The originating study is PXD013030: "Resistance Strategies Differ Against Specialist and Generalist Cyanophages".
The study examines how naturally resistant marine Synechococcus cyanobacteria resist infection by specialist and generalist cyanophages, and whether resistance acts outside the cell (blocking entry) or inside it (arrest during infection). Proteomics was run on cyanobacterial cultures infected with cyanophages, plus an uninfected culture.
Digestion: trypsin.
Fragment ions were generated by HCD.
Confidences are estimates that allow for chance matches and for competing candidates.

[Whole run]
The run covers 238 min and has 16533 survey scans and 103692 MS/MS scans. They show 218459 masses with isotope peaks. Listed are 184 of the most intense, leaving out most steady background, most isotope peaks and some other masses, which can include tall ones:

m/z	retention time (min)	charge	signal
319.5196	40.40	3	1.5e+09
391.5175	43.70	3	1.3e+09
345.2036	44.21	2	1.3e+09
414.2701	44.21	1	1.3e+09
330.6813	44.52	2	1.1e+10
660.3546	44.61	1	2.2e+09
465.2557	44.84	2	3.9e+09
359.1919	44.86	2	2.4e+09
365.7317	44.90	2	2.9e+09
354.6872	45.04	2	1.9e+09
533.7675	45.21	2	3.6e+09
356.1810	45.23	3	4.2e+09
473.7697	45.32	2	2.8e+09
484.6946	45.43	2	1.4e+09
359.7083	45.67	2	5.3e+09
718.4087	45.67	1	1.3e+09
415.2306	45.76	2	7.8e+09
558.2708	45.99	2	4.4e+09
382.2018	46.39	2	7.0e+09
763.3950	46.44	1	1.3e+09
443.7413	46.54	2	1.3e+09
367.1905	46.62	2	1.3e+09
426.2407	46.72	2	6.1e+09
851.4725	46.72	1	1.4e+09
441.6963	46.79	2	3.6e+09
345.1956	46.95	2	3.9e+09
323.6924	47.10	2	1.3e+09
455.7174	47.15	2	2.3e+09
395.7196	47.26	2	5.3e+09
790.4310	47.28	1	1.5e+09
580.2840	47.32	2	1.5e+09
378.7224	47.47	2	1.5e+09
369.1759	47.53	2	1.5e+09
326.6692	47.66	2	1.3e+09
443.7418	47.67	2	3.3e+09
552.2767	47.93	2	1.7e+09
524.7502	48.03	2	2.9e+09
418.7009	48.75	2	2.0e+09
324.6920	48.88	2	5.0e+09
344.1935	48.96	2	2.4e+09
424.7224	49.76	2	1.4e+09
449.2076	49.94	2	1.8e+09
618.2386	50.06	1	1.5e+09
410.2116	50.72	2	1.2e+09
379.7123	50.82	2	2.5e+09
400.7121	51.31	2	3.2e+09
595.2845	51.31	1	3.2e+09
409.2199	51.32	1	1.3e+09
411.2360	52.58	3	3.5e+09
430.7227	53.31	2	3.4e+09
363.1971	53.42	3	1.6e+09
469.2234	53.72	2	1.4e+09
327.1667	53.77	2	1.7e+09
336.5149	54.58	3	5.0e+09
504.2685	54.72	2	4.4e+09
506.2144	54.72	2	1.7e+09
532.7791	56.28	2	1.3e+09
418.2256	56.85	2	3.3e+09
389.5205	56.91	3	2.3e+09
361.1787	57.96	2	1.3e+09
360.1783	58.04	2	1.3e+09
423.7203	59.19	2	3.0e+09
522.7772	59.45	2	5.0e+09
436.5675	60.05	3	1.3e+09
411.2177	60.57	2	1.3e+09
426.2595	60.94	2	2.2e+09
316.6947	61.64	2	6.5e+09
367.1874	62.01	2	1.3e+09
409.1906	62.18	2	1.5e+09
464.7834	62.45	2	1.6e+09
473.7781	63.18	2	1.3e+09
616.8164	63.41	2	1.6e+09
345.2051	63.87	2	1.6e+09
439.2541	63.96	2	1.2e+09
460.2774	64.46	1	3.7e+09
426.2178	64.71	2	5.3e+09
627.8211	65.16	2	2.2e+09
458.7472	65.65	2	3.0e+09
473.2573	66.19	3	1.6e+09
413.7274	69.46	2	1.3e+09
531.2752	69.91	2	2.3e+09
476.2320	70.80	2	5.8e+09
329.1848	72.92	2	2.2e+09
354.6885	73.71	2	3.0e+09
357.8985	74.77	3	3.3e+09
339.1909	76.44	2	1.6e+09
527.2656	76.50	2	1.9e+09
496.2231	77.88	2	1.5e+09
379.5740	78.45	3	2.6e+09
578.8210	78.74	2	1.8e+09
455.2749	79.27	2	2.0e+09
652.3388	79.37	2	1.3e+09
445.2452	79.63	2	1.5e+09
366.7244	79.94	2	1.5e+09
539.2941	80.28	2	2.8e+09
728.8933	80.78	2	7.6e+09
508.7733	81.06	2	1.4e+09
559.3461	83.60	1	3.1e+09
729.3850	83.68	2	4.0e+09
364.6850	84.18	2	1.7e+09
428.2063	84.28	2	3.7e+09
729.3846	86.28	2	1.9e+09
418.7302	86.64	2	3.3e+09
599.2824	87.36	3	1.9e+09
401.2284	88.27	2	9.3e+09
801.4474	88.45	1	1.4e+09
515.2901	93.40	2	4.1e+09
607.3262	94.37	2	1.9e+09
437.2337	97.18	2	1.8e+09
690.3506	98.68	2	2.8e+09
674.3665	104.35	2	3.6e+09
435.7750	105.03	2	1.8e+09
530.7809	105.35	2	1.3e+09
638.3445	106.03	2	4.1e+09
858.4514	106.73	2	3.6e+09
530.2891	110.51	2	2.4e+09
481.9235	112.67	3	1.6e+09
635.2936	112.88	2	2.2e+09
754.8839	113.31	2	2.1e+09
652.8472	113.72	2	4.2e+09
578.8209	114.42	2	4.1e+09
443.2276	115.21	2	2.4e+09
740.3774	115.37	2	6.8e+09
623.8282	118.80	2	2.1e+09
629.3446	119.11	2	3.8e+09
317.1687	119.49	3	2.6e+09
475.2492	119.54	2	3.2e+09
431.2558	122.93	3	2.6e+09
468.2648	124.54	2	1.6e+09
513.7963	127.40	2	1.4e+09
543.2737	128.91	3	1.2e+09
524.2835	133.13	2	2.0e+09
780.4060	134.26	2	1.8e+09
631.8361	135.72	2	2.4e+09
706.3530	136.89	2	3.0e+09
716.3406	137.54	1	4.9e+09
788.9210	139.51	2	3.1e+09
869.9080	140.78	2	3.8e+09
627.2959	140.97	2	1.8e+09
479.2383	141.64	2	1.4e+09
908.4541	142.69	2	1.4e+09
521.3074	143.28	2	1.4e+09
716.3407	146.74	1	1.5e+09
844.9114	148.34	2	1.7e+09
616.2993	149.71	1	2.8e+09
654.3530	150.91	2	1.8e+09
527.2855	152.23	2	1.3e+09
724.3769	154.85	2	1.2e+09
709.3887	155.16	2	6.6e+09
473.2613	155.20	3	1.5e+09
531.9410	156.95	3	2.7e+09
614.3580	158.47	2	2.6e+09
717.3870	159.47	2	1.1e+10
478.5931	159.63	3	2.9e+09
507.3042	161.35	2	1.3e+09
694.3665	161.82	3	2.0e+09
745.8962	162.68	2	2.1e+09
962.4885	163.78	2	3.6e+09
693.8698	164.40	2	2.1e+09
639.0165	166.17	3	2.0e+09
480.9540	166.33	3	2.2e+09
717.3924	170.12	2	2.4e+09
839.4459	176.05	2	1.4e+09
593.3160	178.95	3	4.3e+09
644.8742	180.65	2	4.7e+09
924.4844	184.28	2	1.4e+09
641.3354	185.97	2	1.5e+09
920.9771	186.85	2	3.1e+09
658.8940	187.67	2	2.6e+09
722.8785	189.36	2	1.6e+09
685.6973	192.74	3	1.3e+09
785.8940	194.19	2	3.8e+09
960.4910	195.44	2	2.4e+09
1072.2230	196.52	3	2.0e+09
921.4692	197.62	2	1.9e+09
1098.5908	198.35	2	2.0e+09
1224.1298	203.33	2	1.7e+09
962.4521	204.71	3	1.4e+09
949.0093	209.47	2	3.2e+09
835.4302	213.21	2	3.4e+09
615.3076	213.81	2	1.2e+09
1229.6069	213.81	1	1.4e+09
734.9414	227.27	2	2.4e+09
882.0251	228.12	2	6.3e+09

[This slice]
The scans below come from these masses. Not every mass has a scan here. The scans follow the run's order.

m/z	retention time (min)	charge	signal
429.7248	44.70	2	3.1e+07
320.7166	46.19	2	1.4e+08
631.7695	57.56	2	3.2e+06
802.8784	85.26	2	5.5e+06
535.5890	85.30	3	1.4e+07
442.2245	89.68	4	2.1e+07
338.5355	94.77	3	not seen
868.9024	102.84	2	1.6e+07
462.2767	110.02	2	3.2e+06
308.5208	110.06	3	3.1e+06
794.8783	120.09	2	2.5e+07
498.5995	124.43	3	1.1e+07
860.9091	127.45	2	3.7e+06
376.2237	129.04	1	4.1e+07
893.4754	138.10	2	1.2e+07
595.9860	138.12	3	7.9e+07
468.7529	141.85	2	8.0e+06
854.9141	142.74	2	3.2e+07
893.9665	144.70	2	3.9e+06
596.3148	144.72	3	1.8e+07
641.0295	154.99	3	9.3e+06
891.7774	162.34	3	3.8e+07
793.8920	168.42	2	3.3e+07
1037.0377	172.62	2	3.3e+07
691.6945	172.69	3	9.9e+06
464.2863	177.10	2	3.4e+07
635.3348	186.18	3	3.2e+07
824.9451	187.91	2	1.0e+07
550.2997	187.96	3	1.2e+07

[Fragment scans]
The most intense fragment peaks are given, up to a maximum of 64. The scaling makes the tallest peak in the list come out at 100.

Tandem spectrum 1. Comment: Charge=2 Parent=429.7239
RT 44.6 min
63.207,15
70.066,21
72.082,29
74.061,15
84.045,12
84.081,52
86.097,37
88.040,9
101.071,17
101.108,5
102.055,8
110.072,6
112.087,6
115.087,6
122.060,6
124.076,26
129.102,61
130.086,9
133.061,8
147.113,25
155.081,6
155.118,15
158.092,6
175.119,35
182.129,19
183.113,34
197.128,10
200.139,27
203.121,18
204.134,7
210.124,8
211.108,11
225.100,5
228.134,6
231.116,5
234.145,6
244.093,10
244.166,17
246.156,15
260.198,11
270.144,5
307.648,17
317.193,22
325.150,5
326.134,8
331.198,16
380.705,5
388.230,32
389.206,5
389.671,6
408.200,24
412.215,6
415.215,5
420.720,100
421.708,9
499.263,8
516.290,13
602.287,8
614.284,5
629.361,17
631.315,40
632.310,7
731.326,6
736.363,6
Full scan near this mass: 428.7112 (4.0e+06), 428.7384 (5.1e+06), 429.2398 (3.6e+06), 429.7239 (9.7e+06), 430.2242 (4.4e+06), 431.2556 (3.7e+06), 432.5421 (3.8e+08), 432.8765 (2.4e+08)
Proposed peptides:
- QVDQAAAR | 0.99
Assignments: imm V at 72.082; imm Q-NH3 at 84.045; imm D at 88.040; a1 at 101.071; imm R-NH3 at 112.087; y1-NH3 at 158.092; y1 at 175.119; a2 at 200.139; b2-H2O at 210.124; b2-NH3 at 211.108; b2 at 228.134; y2 at 246.156; y6-NH3++ at 307.648; y3 at 317.193; b3-H2O at 325.150; b3-NH3 at 326.134; y4 at 388.230; prec-H2O++ at 420.720; y5-NH3 at 499.263; y5 at 516.290; y6-NH3 at 614.284; y6 at 631.315

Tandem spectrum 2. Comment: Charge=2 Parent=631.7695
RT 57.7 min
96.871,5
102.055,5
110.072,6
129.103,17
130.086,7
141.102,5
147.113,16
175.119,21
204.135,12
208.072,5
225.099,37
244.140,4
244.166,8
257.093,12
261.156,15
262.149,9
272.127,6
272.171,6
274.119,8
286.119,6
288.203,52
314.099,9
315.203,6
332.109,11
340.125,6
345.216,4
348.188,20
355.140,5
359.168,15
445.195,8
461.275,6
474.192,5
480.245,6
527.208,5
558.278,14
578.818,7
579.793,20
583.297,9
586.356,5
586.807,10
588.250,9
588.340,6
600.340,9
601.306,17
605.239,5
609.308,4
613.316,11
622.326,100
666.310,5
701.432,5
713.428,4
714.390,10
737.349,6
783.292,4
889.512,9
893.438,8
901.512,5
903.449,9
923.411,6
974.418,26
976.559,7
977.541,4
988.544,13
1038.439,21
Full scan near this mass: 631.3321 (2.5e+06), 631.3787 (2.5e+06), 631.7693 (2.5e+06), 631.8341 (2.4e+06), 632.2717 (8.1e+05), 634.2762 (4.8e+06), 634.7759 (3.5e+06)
Proposed peptides:
- SHDDAAGEAFDK | 0.99
Assignments: imm E at 102.055; imm H at 110.072; y1-H2O at 129.103; y1-NH3 at 130.086; y1 at 147.113; b2 at 225.099; b3 at 340.125; y4 at 480.245; y11++ at 588.250; y6 at 666.310; y7 at 737.349; b8 at 783.292; y9 at 923.411; y10 at 1038.439

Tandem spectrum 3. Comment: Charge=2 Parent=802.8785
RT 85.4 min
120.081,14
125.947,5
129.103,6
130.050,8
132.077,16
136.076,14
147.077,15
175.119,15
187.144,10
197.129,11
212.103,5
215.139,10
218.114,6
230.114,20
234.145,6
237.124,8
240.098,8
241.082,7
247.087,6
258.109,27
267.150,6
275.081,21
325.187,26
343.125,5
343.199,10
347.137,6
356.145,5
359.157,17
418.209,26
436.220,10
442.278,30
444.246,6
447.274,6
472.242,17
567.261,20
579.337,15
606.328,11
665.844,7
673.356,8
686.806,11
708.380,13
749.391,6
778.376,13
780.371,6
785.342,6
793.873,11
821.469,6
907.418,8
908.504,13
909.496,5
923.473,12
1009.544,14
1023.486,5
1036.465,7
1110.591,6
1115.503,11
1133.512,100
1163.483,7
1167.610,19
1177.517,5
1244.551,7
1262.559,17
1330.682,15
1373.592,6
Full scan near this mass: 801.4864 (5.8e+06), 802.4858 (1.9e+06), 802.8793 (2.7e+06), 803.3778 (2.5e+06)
Proposed peptides:
- ITQEPEEGDGLW[Oxidation]SK | 0.90
Assignments: y1-H2O at 129.103; a2 at 187.144; b2-H2O at 197.129; int. TQ-H2O at 212.103; b2 at 215.139; int. TQ at 230.114; y2 at 234.145; int. QE-H2O at 240.098; int. QE at 258.109; b3-H2O at 325.187; b3 at 343.199; int. EPE at 356.145; int. TQE at 359.157; y3-H2O at 418.209; y3 at 436.220; a4 at 444.246; b4 at 472.242; y10++ at 567.261; y5 at 606.328; y12-H2O++ at 686.806; y7 at 778.376; prec-H2O++ at 793.873; y8 at 907.418; y9 at 1036.465; y10-H2O at 1115.503; y10 at 1133.512; y11-H2O at 1244.551; y11 at 1262.559; y12-NH3 at 1373.592

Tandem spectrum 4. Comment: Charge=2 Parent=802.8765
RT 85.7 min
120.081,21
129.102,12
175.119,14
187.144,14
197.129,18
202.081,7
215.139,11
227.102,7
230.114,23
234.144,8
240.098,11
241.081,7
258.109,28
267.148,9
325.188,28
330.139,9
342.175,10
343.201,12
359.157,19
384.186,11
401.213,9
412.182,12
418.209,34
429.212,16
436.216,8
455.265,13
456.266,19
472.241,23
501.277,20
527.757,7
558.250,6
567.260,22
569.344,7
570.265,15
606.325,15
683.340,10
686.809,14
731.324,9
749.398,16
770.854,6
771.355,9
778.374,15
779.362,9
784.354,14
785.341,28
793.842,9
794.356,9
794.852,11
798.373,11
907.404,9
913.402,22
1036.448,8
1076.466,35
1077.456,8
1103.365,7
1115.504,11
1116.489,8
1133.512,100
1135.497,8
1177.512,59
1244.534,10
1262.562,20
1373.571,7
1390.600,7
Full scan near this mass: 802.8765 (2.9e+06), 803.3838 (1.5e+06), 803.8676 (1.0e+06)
The same precursor as scan 3 and at about the same time. Recurring here: scan 3's y3, y5, y7, y8, y9, y10, y10++ and y11.
Proposed peptides:
- ITQEPEEGDGLW[Oxidation]SK | 0.90
Assignments: y1-H2O at 129.102; a2 at 187.144; b2-H2O at 197.129; b2 at 215.139; int. EP at 227.102; int. TQ at 230.114; y2 at 234.144; int. QE-H2O at 240.098; int. QE at 258.109; b3-H2O at 325.188; b3 at 343.201; int. TQE at 359.157; y3-H2O at 418.209; y3 at 436.216; b4 at 472.241; y10-H2O++ at 558.250; y10++ at 567.260; y5 at 606.325; y12-H2O++ at 686.809; y7 at 778.374; prec-NH3++ at 794.356; prec-NH3++ 13C at 794.852; y8 at 907.404; y9 at 1036.448; y10-H2O at 1115.504; y10-NH3 at 1116.489; y10 at 1133.512; y11-H2O at 1244.534; y11 at 1262.562; y12-NH3 at 1373.571; y12 at 1390.600

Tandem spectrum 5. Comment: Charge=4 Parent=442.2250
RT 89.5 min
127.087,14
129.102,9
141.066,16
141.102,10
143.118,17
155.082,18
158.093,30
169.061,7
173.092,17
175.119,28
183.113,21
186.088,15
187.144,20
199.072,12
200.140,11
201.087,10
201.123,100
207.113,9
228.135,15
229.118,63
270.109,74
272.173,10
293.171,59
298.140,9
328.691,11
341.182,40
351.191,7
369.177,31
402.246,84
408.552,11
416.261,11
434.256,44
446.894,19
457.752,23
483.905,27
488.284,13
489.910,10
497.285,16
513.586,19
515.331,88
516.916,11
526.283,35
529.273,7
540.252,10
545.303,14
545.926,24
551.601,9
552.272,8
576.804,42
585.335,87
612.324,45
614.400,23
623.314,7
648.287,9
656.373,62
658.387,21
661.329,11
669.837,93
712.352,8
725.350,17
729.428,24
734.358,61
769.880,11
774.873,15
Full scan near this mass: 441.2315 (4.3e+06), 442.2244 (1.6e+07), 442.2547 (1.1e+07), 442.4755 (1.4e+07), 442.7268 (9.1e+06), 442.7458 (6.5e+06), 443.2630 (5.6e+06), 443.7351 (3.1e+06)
Proposed peptides:
- INAEDATHNFRPAPGR | 0.99
Assignments: y1-NH3 at 158.093; y1 at 175.119; a2 at 200.140; b2 at 228.135; y9+++ at 351.191; y11+++ at 408.552; y12+++ at 446.894; y8++ at 457.752; y13+++ at 489.910; y5 at 497.285; y14+++ at 513.586; y9++ at 526.283; y15+++ at 551.601; y10++ at 576.804; y11++ at 612.324; y12-NH3++ at 661.329; y12++ at 669.837; y13-H2O++ at 725.350; y13++ at 734.358; y14++ at 769.880

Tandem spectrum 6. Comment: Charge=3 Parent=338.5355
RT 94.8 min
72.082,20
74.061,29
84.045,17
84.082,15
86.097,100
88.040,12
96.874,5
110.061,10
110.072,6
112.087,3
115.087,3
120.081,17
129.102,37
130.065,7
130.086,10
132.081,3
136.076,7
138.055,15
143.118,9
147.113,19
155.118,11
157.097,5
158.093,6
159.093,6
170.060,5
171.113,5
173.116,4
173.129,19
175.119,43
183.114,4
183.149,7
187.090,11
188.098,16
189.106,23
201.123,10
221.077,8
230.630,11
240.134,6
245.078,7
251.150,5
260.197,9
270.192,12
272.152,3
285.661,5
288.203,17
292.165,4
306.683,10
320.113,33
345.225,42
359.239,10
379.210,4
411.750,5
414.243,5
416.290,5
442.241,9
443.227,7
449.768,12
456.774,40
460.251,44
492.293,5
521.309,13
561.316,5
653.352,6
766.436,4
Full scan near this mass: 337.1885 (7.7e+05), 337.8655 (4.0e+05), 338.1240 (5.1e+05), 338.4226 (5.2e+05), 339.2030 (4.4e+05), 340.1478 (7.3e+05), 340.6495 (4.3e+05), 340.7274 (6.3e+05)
Proposed peptides:
- TGRPWGVLK | 0.99
Assignments: imm V at 72.082; y1++ at 74.061; imm K-NH3 at 84.082; imm L/I at 86.097; imm R-NH3 at 112.087; y1-H2O at 129.102; y1-NH3 at 130.086; y1 at 147.113; b3++ at 158.093; imm W at 159.093; y2 at 260.197; y4 at 416.290; y8++ at 456.774

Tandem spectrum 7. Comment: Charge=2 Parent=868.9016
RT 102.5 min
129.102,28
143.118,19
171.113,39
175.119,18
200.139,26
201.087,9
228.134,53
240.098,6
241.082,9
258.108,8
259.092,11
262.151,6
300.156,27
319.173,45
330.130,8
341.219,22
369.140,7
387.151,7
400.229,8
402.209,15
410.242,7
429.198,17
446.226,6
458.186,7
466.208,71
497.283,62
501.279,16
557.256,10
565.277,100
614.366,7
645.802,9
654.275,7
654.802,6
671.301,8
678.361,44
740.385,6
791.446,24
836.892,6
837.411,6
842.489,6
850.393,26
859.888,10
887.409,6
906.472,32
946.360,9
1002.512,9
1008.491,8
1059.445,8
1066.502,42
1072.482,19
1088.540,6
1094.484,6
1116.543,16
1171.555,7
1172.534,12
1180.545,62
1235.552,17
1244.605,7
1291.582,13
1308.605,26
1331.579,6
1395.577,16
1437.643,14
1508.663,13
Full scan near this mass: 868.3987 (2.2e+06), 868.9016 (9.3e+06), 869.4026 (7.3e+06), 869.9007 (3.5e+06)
Proposed peptides:
- VAEEQNC[Carbamidomethyl]DLIVM[Oxidation]GSR | 0.99
Assignments: a2 at 143.118; b2 at 171.113; y1 at 175.119; int. AE at 201.087; int. EQ-H2O at 240.098; int. EE-H2O at 241.082; int. EQ at 258.108; int. EE at 259.092; y2 at 262.151; b3 at 300.156; y3 at 319.173; int. AEE at 330.130; int. EEQ-H2O at 369.140; int. EEQ at 387.151; y4-CH4SO at 402.209; b4 at 429.198; int. AEEQ at 458.186; y4 at 466.208; y5-CH4SO at 501.279; b5 at 557.256; y5 at 565.277; y6-CH4SO at 614.366; y11-H2O++ at 645.802; b6-NH3 at 654.275; y11++ at 654.802; b6 at 671.301; y6 at 678.361; y7 at 791.446; prec-H2O++ at 859.888; y8 at 906.472; b8 at 946.360; b9 at 1059.445; y9 at 1066.502; y10-CH4SO at 1116.543; b10 at 1172.534; y10 at 1180.545; y11-CH4SO at 1244.605; y11-NH3 at 1291.582; y11 at 1308.605; y12 at 1437.643

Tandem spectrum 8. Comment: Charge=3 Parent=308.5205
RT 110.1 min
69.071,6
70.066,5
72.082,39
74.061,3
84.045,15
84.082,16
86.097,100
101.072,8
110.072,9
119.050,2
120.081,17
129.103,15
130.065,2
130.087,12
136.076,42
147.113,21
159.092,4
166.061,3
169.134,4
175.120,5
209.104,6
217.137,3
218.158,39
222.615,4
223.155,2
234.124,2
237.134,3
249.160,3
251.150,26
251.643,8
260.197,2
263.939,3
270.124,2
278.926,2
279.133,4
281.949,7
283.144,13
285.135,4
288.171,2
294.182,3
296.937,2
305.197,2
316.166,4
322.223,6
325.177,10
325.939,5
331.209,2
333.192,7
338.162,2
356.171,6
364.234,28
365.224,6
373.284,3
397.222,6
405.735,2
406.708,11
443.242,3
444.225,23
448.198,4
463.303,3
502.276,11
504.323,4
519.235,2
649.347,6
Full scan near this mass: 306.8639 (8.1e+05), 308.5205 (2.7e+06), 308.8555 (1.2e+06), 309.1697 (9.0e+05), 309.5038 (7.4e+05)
Proposed peptides:
- LHLVQWK | 0.99
Assignments: imm V at 72.082; y1++ at 74.061; imm Q-NH3 at 84.045; imm K-NH3 at 84.082; imm L/I at 86.097; imm Q at 101.072; imm H at 110.072; y1-H2O at 129.103; y1-NH3 at 130.087; y1 at 147.113; imm W at 159.092; y3-NH3++ at 222.615; a2 at 223.155; b2 at 251.150; y2-NH3 at 316.166; y2 at 333.192; b3 at 364.234; y6-NH3++ at 397.222; y6++ at 405.735; y3-H2O at 443.242; y3-NH3 at 444.225; b4 at 463.303

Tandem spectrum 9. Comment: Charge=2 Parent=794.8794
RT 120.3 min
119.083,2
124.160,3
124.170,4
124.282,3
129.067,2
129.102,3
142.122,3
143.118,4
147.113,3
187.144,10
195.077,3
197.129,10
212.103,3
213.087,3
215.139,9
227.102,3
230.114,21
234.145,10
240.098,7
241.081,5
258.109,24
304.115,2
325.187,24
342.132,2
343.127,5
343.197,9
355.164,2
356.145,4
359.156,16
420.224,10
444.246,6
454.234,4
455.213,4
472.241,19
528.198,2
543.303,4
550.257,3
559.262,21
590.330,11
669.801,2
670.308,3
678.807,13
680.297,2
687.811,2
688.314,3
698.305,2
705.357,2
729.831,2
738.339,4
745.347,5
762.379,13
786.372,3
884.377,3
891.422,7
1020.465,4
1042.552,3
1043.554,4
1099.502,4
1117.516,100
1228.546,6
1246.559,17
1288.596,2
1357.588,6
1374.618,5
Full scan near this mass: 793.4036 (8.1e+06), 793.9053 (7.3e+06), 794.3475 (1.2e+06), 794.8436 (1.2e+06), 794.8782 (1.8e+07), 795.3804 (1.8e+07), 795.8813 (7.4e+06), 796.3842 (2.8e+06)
Relative to scan 4, this peptide measures about 15.99 Da lighter. Shared peaks include that scan's b2, b3, b4 and y2. Shifted by that mass: scan 4's y3 to 420.224, y5 to 590.330, y7 to 762.379, y8 to 891.422, y9 to 1020.465.
Proposed peptides:
- ITQEPEEGDGLWSK | 0.99
Assignments: y1-H2O at 129.102; y1 at 147.113; a2 at 187.144; b2-H2O at 197.129; int. TQ-H2O at 212.103; b2 at 215.139; int. EP at 227.102; int. TQ at 230.114; y2 at 234.145; int. QE-H2O at 240.098; int. QE at 258.109; b3-H2O at 325.187; b3 at 343.197; int. QEP at 355.164; int. EPE at 356.145; int. TQE at 359.156; y3 at 420.224; a4 at 444.246; b4-H2O at 454.234; b4-NH3 at 455.213; b4 at 472.241; int. PEEGD at 528.198; y10-H2O++ at 550.257; y10++ at 559.262; y5 at 590.330; y12-H2O++ at 678.807; y12++ at 687.811; y12++ 13C at 688.314; y6 at 705.357; y13++ at 738.339; y7-NH3 at 745.347; y7 at 762.379; prec-NH3++ at 786.372; y8 at 891.422; y9 at 1020.465; y10-H2O at 1099.502; y10 at 1117.516; y11-H2O at 1228.546; y11 at 1246.559; y12-NH3 at 1357.588; y12 at 1374.618

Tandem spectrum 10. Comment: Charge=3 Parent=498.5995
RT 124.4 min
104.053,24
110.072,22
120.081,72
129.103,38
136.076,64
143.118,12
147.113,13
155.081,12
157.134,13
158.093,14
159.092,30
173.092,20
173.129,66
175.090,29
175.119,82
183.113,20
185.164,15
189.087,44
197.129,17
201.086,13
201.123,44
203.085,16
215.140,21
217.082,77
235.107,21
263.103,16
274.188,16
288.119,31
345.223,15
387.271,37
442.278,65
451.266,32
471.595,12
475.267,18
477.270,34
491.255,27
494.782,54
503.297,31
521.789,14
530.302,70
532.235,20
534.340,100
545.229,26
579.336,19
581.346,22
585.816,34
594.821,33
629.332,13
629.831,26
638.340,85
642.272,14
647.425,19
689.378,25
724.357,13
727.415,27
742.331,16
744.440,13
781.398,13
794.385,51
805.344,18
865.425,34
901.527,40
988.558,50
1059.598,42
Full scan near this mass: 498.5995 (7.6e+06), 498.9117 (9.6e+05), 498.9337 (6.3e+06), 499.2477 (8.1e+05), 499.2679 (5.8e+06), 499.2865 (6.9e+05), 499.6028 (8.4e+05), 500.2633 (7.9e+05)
Proposed peptides:
- M[Oxidation]GQVLEQLHPLGR | 0.90
Assignments: imm M at 104.053; imm H at 110.072; y1-NH3 at 158.093; y1 at 175.119; y3 at 345.223; y4 at 442.278; y8++ at 475.267; prec-CH4SO+++ at 477.270; y5 at 579.336; y10++ at 581.346

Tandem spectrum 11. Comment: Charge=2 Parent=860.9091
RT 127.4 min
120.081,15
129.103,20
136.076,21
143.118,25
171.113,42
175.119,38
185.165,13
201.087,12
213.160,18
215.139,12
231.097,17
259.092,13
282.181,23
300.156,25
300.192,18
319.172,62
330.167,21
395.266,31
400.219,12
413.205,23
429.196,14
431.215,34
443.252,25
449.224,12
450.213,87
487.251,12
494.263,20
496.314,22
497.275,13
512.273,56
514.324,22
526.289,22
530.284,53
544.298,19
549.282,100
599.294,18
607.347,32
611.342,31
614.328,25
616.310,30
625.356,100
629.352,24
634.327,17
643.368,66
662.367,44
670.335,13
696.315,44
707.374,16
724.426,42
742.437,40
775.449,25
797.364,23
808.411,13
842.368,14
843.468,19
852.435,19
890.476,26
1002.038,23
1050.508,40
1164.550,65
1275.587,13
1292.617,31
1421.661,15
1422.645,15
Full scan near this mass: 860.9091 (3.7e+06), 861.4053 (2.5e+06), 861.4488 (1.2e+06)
Against scan 7, this peptide measures about 15.99 Da lighter. Shared peaks include that scan's b2, b3, b4, y1 and y3. Shifted by that mass: scan 7's y4 to 450.213, y5 to 549.282, y6 to 662.367, y7 to 775.449, y8 to 890.476.
Proposed peptides:
- VAEEQNC[Carbamidomethyl]DLIVMGSR | 0.99
Assignments: a2 at 143.118; b2 at 171.113; y1 at 175.119; b3 at 300.156; y3 at 319.172; b4 at 429.196; y4 at 450.213; y5 at 549.282; y6 at 662.367; y7 at 775.449; y8 at 890.476; y9 at 1050.508; y10 at 1164.550; y11-NH3 at 1275.587; y11 at 1292.617; y12 at 1421.661

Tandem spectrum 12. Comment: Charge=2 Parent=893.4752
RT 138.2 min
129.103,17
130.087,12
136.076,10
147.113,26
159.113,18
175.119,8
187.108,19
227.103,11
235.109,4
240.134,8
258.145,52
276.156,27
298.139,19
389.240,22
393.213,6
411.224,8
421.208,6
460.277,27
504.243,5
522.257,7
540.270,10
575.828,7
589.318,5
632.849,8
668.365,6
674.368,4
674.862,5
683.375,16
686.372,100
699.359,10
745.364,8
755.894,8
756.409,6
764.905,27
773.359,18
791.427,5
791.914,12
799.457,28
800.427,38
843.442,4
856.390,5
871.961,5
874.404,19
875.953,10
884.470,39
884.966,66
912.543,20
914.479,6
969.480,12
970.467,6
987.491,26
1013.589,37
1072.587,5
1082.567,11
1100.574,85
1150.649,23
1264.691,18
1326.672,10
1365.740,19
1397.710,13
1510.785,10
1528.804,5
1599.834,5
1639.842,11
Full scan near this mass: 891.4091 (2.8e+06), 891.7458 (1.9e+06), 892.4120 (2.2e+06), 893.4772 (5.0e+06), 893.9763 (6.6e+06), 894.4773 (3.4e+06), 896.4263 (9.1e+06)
Proposed peptides:
- SVAYTNHTLLPEALEK | 0.99
Assignments: y1-H2O at 129.103; y1-NH3 at 130.087; imm Y at 136.076; y1 at 147.113; a2 at 159.113; b2 at 187.108; int. PE at 227.103; int. AY at 235.109; b3-H2O at 240.134; b3 at 258.145; y2 at 276.156; int. PEA at 298.139; y3 at 389.240; a4 at 393.213; int. LPEA at 411.224; b4 at 421.208; y4 at 460.277; b5-H2O at 504.243; b5 at 522.257; int. PEALE at 540.270; y10++ at 575.828; y5 at 589.318; y11++ at 632.849; y6-H2O at 668.365; y12-H2O++ at 674.368; y12-NH3++ at 674.862; y12++ at 683.375; y6 at 686.372; b13++ at 699.359; a7 at 745.364; b14++ at 755.894; y13++ at 764.905; b7 at 773.359; y14-NH3++ at 791.914; y7 at 799.457; y14++ at 800.427; b8-H2O at 856.390; b8 at 874.404; prec-H2O++ at 884.470; prec-NH3++ at 884.966; y8 at 912.543; b9-H2O at 969.480; b9-NH3 at 970.467; b9 at 987.491; y9 at 1013.589; a10 at 1072.587; b10-H2O at 1082.567; b10 at 1100.574; y10 at 1150.649; y11 at 1264.691; b12 at 1326.672; y12 at 1365.740; b13 at 1397.710; b14 at 1510.785; y13 at 1528.804; y14 at 1599.834; b15 at 1639.842

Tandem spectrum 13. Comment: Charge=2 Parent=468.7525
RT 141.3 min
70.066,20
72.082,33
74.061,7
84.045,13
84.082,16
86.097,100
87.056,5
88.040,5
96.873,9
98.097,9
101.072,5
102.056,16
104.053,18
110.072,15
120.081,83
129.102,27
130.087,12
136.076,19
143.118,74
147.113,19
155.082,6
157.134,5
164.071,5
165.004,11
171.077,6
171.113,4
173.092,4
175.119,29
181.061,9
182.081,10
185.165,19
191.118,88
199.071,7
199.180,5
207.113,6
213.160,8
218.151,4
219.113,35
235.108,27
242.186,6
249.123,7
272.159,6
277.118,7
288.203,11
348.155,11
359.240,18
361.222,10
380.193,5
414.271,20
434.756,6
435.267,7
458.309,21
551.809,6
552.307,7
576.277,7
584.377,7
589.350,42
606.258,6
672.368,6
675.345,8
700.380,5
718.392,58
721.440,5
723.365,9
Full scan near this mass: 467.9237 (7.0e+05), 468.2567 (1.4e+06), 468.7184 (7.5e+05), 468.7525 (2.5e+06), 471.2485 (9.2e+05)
Proposed peptides:
- AFEMVALR | 0.99
Assignments: imm V at 72.082; imm E-H2O at 84.045; imm L/I at 86.097; imm E at 102.056; imm M at 104.053; imm F at 120.081; int. VA-CO at 143.118; int. VA at 171.113; y1 at 175.119; a2 at 191.118; b2 at 219.113; int. FE-CO at 249.123; int. FE at 277.118; y2 at 288.203; b3 at 348.155; y3 at 359.240; y4 at 458.309; y5 at 589.350; y6-H2O at 700.380; y6 at 718.392

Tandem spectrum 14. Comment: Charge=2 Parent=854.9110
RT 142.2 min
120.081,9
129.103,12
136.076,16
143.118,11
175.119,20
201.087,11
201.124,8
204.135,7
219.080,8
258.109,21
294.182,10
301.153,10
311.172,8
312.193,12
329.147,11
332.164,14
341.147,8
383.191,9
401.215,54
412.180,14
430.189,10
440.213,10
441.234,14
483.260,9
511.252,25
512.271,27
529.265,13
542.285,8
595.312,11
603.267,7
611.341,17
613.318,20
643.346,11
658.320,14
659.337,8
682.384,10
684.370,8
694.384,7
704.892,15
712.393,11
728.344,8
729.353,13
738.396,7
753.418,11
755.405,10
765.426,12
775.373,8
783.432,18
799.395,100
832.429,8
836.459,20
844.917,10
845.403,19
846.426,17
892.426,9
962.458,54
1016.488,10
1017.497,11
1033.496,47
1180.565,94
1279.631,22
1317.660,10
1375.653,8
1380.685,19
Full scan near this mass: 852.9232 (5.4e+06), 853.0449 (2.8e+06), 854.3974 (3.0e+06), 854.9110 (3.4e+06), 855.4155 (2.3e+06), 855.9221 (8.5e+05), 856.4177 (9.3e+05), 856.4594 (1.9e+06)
Proposed peptides:
- AEGATVFAYPVSDPER | 0.99
Assignments: imm F at 120.081; imm Y at 136.076; y1 at 175.119; b2 at 201.087; int. TV at 201.124; b3 at 258.109; a4 at 301.153; b4 at 329.147; y3 at 401.215; b5-H2O at 412.180; b5 at 430.189; b6-H2O at 511.252; b6 at 529.265; b7-H2O at 658.320; b8-H2O at 729.353; y7 at 799.395; b9-H2O at 892.426; y8 at 962.458; y9 at 1033.496; y10 at 1180.565; y11 at 1279.631; y12 at 1380.685

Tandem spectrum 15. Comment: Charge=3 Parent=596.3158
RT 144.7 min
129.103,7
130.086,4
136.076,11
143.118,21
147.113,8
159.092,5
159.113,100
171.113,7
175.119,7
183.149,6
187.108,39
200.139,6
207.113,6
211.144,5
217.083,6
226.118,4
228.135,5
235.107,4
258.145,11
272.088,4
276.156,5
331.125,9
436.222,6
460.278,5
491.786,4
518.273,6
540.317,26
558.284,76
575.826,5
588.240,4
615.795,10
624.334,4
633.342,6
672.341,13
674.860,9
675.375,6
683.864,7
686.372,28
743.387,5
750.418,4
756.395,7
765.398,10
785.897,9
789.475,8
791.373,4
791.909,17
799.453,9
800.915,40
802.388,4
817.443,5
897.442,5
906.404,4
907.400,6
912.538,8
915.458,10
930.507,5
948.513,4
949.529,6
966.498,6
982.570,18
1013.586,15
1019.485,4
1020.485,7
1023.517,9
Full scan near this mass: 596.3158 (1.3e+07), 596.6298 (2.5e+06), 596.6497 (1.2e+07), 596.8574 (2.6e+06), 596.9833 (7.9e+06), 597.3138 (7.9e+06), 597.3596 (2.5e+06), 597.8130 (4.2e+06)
Compared with scan 12, the neutral mass is about 0.99 Da heavier. The peaks in common include scan 12's y1, y2, y4, y6, y7, y8, y9 and y10++. Shifted by that mass, divided by the ion's charge: scan 12's b14++ to 756.395, y11++ to 633.342, y12++ to 683.864, y13++ to 765.398, y14++ to 800.915.
Proposed peptides:
- SVAYTN[Deamidated]HTLLPEALEK | 0.98
Assignments: y1-H2O at 129.103; y1-NH3 at 130.086; imm Y at 136.076; int. VA-CO at 143.118; y1 at 147.113; a2 at 159.113; int. VA at 171.113; int. LP-CO at 183.149; b2 at 187.108; int. AY-CO at 207.113; int. LP at 211.144; int. TN[Deamidated] at 217.083; int. AY at 235.107; b3 at 258.145; y2 at 276.156; y4 at 460.278; y10++ at 575.826; y11-H2O++ at 624.334; y11++ at 633.342; y12-H2O++ at 674.860; y12++ at 683.864; y6 at 686.372; b14++ at 756.395; y13++ at 765.398; y14-H2O++ at 791.909; y7 at 799.453; y14++ at 800.915; y8 at 912.538; y9 at 1013.586

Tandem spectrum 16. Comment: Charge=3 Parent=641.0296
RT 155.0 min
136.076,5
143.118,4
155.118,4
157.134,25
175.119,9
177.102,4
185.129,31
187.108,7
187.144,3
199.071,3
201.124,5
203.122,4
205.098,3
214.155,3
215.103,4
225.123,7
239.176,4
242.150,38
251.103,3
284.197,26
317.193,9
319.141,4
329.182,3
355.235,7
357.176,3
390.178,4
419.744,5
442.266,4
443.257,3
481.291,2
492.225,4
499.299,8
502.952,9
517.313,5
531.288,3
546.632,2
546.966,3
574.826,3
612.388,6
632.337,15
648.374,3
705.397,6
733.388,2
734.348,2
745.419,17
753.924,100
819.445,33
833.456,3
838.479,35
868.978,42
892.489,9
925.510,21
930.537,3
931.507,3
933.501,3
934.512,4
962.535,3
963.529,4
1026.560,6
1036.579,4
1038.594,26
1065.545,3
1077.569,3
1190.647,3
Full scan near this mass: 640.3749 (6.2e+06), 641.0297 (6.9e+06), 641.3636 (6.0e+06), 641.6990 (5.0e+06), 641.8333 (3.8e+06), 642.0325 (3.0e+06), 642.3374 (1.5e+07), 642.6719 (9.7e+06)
Proposed peptides:
- AIVMPNLRPPVTTVDAAR | 0.99
Assignments: a2 at 157.134; y1 at 175.119; b2 at 185.129; int. VD-CO at 187.108; int. VT at 201.124; int. VD at 215.103; b3 at 284.197; y3 at 317.193; int. VDAA at 357.176; int. PNLR at 481.291; y5 at 531.288; y15+++ at 546.632; y15+++ 13C at 546.966; y6 at 632.337; y12++ at 648.374; y13++ at 705.397; y7 at 733.388; y14++ at 753.924; y15++ at 819.445; y16++ at 868.978; y10 at 1026.560

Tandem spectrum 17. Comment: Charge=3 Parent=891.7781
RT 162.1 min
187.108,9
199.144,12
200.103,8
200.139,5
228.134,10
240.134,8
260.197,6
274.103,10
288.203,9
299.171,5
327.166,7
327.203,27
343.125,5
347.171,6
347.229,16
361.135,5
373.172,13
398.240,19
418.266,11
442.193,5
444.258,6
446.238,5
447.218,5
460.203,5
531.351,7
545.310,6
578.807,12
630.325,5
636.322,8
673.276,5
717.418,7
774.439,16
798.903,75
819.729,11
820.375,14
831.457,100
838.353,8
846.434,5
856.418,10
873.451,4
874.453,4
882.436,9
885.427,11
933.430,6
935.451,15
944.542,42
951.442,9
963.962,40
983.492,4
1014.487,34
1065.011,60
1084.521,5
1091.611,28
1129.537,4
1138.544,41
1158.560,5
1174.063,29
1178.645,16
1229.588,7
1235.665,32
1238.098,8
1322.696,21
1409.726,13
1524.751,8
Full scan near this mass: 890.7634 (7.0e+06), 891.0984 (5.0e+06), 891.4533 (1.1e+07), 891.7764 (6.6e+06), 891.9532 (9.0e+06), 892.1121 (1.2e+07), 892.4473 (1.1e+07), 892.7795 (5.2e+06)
Proposed peptides:
- VVQAFTTGSADPLDDLRQEGEPTAR | 0.99
Assignments: b2 at 199.144; int. QA at 200.103; int. VQ-CO at 200.139; int. VQ at 228.134; int. SAD at 274.103; int. VQA at 299.171; b3 at 327.203; int. QAF at 347.171; b4 at 398.240; y4 at 444.258; int. VQAF at 446.238; b5 at 545.310; y10++ at 578.807; y6 at 630.325; y11++ at 636.322; y14++ at 798.903; y15++ at 856.418; b9-H2O at 873.451; b9-H2O 13C at 874.453; y17++ at 935.451; y18++ at 963.962; y19++ at 1014.487; y20++ at 1065.011; y21-H2O++ at 1129.537; y21++ at 1138.544; y22++ at 1174.063; y23-NH3++ at 1229.588; y23++ at 1238.098

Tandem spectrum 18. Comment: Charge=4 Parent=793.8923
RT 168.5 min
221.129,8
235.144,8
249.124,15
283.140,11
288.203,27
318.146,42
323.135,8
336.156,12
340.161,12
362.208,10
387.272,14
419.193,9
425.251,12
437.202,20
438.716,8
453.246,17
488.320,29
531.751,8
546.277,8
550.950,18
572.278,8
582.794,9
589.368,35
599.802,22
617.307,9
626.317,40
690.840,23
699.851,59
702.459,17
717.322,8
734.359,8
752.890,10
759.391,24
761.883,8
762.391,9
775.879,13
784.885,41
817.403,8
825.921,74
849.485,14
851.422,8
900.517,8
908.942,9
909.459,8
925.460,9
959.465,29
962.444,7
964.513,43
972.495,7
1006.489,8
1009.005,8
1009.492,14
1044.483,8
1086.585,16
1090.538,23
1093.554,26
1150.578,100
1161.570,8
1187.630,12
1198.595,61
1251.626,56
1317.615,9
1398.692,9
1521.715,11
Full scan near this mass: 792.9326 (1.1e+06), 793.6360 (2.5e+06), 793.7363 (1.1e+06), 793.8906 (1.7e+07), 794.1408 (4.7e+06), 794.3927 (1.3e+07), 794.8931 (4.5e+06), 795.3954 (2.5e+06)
Proposed peptides:
- YLSEHSPFTVSC[Carbamidomethyl]IPNAGLPENVGGVAHYR as its M+1 isotope | 0.90
Assignments: int. PNA at 283.140; int. PNAG at 340.161; int. PNAGL at 453.246; b9++ at 531.751; y4 at 546.277; y16+++ at 550.950; b10-H2O++ at 572.278; y11++ at 599.802; b6 at 717.322; y7 at 759.391; y16-NH3++ at 817.403; y16++ at 825.921; y9 at 972.495; b9-H2O at 1044.483; b10 at 1161.570; y11 at 1198.595; b13 at 1521.715

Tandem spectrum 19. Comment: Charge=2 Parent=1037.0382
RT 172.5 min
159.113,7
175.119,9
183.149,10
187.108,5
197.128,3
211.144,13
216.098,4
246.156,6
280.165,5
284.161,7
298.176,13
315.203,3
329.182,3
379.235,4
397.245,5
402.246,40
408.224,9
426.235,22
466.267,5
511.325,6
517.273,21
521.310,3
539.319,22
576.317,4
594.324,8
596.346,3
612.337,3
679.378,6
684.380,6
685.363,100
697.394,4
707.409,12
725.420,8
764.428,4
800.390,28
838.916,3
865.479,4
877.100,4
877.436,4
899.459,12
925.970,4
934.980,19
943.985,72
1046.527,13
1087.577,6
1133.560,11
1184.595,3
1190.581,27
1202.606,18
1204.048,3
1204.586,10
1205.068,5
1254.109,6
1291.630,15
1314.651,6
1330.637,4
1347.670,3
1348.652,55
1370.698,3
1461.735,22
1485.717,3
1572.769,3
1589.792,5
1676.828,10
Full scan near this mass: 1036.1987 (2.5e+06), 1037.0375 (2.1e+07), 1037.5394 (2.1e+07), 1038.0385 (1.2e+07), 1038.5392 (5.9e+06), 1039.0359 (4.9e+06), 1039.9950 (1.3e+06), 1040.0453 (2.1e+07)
Proposed peptides:
- SVPLSQLGTGSFVDPAN[Deamidated]GVAR | 0.99
Assignments: a2 at 159.113; y1 at 175.119; int. PL-CO at 183.149; b2 at 187.108; int. VP at 197.128; int. PL at 211.144; int. SQ at 216.098; y2 at 246.156; int. PLS-H2O at 280.165; b3 at 284.161; int. PLS at 298.176; int. LSQ at 329.182; b4-H2O at 379.235; b4 at 397.245; y4 at 402.246; int. PLSQ at 426.235; b5-H2O at 466.267; y5 at 517.273; int. PLSQL at 539.319; b6-H2O at 594.324; b6 at 612.337; y7 at 685.363; b7-H2O at 707.409; b7 at 725.420; b8-H2O at 764.428; y8 at 800.390; y17++ at 838.916; b9-H2O at 865.479; y9 at 899.459; y19-H2O++ at 934.980; y19++ at 943.985; y10 at 1046.527; y11 at 1133.560; y12 at 1190.581; y13 at 1291.630; y14-H2O at 1330.637; y14 at 1348.652; b14-H2O at 1370.698; y15 at 1461.735; y16-NH3 at 1572.769; y16 at 1589.792; y17 at 1676.828

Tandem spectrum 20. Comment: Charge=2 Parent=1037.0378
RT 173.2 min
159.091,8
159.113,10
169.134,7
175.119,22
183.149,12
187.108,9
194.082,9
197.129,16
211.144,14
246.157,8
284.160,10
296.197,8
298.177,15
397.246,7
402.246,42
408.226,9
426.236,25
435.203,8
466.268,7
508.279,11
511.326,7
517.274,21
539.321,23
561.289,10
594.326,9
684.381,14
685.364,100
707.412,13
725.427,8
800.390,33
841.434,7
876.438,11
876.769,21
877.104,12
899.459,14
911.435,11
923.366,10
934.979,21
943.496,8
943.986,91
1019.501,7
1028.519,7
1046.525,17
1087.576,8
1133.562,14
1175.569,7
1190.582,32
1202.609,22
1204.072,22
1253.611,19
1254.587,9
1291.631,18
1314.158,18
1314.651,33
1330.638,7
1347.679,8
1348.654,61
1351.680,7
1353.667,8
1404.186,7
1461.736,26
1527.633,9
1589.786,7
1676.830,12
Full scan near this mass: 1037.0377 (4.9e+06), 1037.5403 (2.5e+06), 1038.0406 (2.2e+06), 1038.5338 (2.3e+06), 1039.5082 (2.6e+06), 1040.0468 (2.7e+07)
The same precursor as scan 19. Shared peaks include that scan's y11, y12, y13, y14, y15, y16, y17 and y19++.
Proposed peptides:
- SVPLSQLGTGSFVDPAN[Deamidated]GVAR | 0.99
Assignments: a2 at 159.113; int. VP-CO at 169.134; y1 at 175.119; int. PL-CO at 183.149; b2 at 187.108; int. VP at 197.129; int. PL at 211.144; y2 at 246.157; b3 at 284.160; int. PLS at 298.177; b4 at 397.246; y4 at 402.246; int. PLSQ at 426.236; b5-H2O at 466.268; y5 at 517.274; int. PLSQL at 539.321; b6-H2O at 594.326; y7 at 685.364; b7-H2O at 707.412; b7 at 725.427; y8 at 800.390; y9 at 899.459; y19-H2O++ at 934.979; y19++ at 943.986; prec-NH3++ at 1028.519; y10 at 1046.525; y11 at 1133.562; y12 at 1190.582; y13 at 1291.631; y14-H2O at 1330.638; y14 at 1348.654; y15 at 1461.736; y16 at 1589.786; y17 at 1676.830

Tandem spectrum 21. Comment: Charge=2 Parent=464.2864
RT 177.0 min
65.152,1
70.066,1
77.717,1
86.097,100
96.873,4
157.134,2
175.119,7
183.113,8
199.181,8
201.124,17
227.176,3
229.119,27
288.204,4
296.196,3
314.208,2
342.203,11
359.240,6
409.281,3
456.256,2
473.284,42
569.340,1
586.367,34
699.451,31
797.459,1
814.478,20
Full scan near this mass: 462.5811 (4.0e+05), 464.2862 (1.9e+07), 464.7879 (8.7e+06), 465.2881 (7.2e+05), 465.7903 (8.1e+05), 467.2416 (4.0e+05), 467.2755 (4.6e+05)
Proposed peptides:
- LDLLNALR | 0.99
Assignments: imm L/I at 86.097; y1 at 175.119; int. LL-CO at 199.181; a2 at 201.124; int. LL at 227.176; b2 at 229.119; y2 at 288.204; a3 at 314.208; b3 at 342.203; y3 at 359.240; y4-NH3 at 456.256; y4 at 473.284; y5 at 586.367; y6 at 699.451; y7-NH3 at 797.459; y7 at 814.478

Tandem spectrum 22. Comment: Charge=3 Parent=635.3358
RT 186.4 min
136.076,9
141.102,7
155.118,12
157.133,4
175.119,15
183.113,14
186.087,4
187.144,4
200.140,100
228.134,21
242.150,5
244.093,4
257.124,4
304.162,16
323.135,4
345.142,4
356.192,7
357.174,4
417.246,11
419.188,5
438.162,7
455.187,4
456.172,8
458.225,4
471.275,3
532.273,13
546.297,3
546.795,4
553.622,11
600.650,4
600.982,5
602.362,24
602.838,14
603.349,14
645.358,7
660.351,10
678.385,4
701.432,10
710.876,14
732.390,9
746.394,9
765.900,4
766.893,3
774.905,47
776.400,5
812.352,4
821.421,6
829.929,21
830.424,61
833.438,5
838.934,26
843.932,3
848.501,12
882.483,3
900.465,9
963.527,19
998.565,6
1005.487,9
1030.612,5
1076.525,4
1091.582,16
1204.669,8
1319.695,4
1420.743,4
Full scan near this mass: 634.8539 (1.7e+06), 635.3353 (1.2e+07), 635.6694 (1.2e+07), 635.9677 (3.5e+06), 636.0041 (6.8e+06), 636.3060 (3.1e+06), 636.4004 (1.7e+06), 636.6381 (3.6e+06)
Proposed peptides:
- NIQGATDLQDFVGKLER | 0.99
Assignments: y1 at 175.119; int. QG at 186.087; a2 at 200.140; b2 at 228.134; int. IQ at 242.150; int. QD at 244.093; int. QGA at 257.124; y2 at 304.162; int. GATD at 345.142; b3 at 356.192; int. DLQ at 357.174; y3 at 417.246; int. TDLQ at 458.225; y9++ at 546.297; y9++ 13C at 546.795; y5 at 602.362; y10++ at 602.838; y11++ at 660.351; y6 at 701.432; y12++ at 710.876; y13++ at 746.394; y14-H2O++ at 765.900; y14++ at 774.905; y15-H2O++ at 829.929; y15-NH3++ at 830.424; y15++ at 838.934; y7 at 848.501; y8 at 963.527; y9 at 1091.582; y10 at 1204.669; y11 at 1319.695; y12 at 1420.743

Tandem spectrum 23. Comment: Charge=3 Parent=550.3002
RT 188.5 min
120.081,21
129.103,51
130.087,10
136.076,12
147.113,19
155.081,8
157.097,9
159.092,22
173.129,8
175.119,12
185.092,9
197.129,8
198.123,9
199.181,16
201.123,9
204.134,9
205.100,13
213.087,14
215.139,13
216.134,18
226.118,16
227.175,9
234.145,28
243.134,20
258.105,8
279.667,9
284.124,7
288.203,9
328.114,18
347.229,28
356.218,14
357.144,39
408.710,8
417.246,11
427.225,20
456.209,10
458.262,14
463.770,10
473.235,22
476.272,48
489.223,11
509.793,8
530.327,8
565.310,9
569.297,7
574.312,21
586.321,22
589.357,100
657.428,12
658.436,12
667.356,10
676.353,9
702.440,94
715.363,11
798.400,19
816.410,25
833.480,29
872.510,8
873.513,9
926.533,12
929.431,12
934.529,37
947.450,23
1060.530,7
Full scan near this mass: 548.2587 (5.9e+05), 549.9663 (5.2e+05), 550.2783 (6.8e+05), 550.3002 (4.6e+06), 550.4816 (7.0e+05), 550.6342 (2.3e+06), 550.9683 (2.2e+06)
Proposed peptides:
- SKEQIETMLLELSK | 0.99
Assignments: y1-H2O at 129.103; y1-NH3 at 130.087; y1 at 147.113; int. LS-CO at 173.129; b2-H2O at 198.123; int. LL-CO at 199.181; int. LS at 201.123; int. IE-CO at 215.139; b2 at 216.134; int. LL at 227.175; y2 at 234.145; int. IE at 243.134; y3 at 347.229; int. LLE at 356.218; b7++ at 408.710; y7++ at 417.246; b4-NH3 at 456.209; y4-H2O at 458.262; b4 at 473.235; y4 at 476.272; b5-NH3 at 569.297; b5 at 586.321; y5 at 589.357; y6 at 702.440; b6 at 715.363; b7-H2O at 798.400; b7 at 816.410; y7 at 833.480; y8 at 934.529; b8 at 947.450; b9 at 1060.530

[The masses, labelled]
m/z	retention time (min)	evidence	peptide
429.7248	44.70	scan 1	QVDQAAAR
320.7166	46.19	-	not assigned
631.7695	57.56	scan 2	SHDDAAGEAFDK
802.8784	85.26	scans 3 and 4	ITQEPEEGDGLW[Oxidation]SK
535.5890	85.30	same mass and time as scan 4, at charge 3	ITQEPEEGDGLW[Oxidation]SK
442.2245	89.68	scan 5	INAEDATHNFRPAPGR
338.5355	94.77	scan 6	TGRPWGVLK
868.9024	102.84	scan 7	VAEEQNC[Carbamidomethyl]DLIVM[Oxidation]GSR
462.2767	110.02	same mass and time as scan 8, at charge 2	LHLVQWK
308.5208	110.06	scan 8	LHLVQWK
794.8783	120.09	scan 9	ITQEPEEGDGLWSK
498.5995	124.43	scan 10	M[Oxidation]GQVLEQLHPLGR
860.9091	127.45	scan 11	VAEEQNC[Carbamidomethyl]DLIVMGSR
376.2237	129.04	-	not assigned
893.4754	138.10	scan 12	SVAYTNHTLLPEALEK
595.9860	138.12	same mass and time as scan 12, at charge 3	SVAYTNHTLLPEALEK
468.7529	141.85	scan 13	AFEMVALR
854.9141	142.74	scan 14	AEGATVFAYPVSDPER
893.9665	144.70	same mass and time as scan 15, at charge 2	SVAYTN[Deamidated]HTLLPEALEK
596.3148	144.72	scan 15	SVAYTN[Deamidated]HTLLPEALEK
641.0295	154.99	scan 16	AIVMPNLRPPVTTVDAAR
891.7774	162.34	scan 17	VVQAFTTGSADPLDDLRQEGEPTAR
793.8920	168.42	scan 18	YLSEHSPFTVSC[Carbamidomethyl]IPNAGLPENVGGVAHYR as its M+1 isotope
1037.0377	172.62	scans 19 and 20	SVPLSQLGTGSFVDPAN[Deamidated]GVAR
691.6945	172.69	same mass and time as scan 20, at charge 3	SVPLSQLGTGSFVDPAN[Deamidated]GVAR
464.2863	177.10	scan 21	LDLLNALR
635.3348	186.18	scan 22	NIQGATDLQDFVGKLER
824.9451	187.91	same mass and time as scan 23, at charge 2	SKEQIETMLLELSK
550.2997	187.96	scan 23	SKEQIETMLLELSK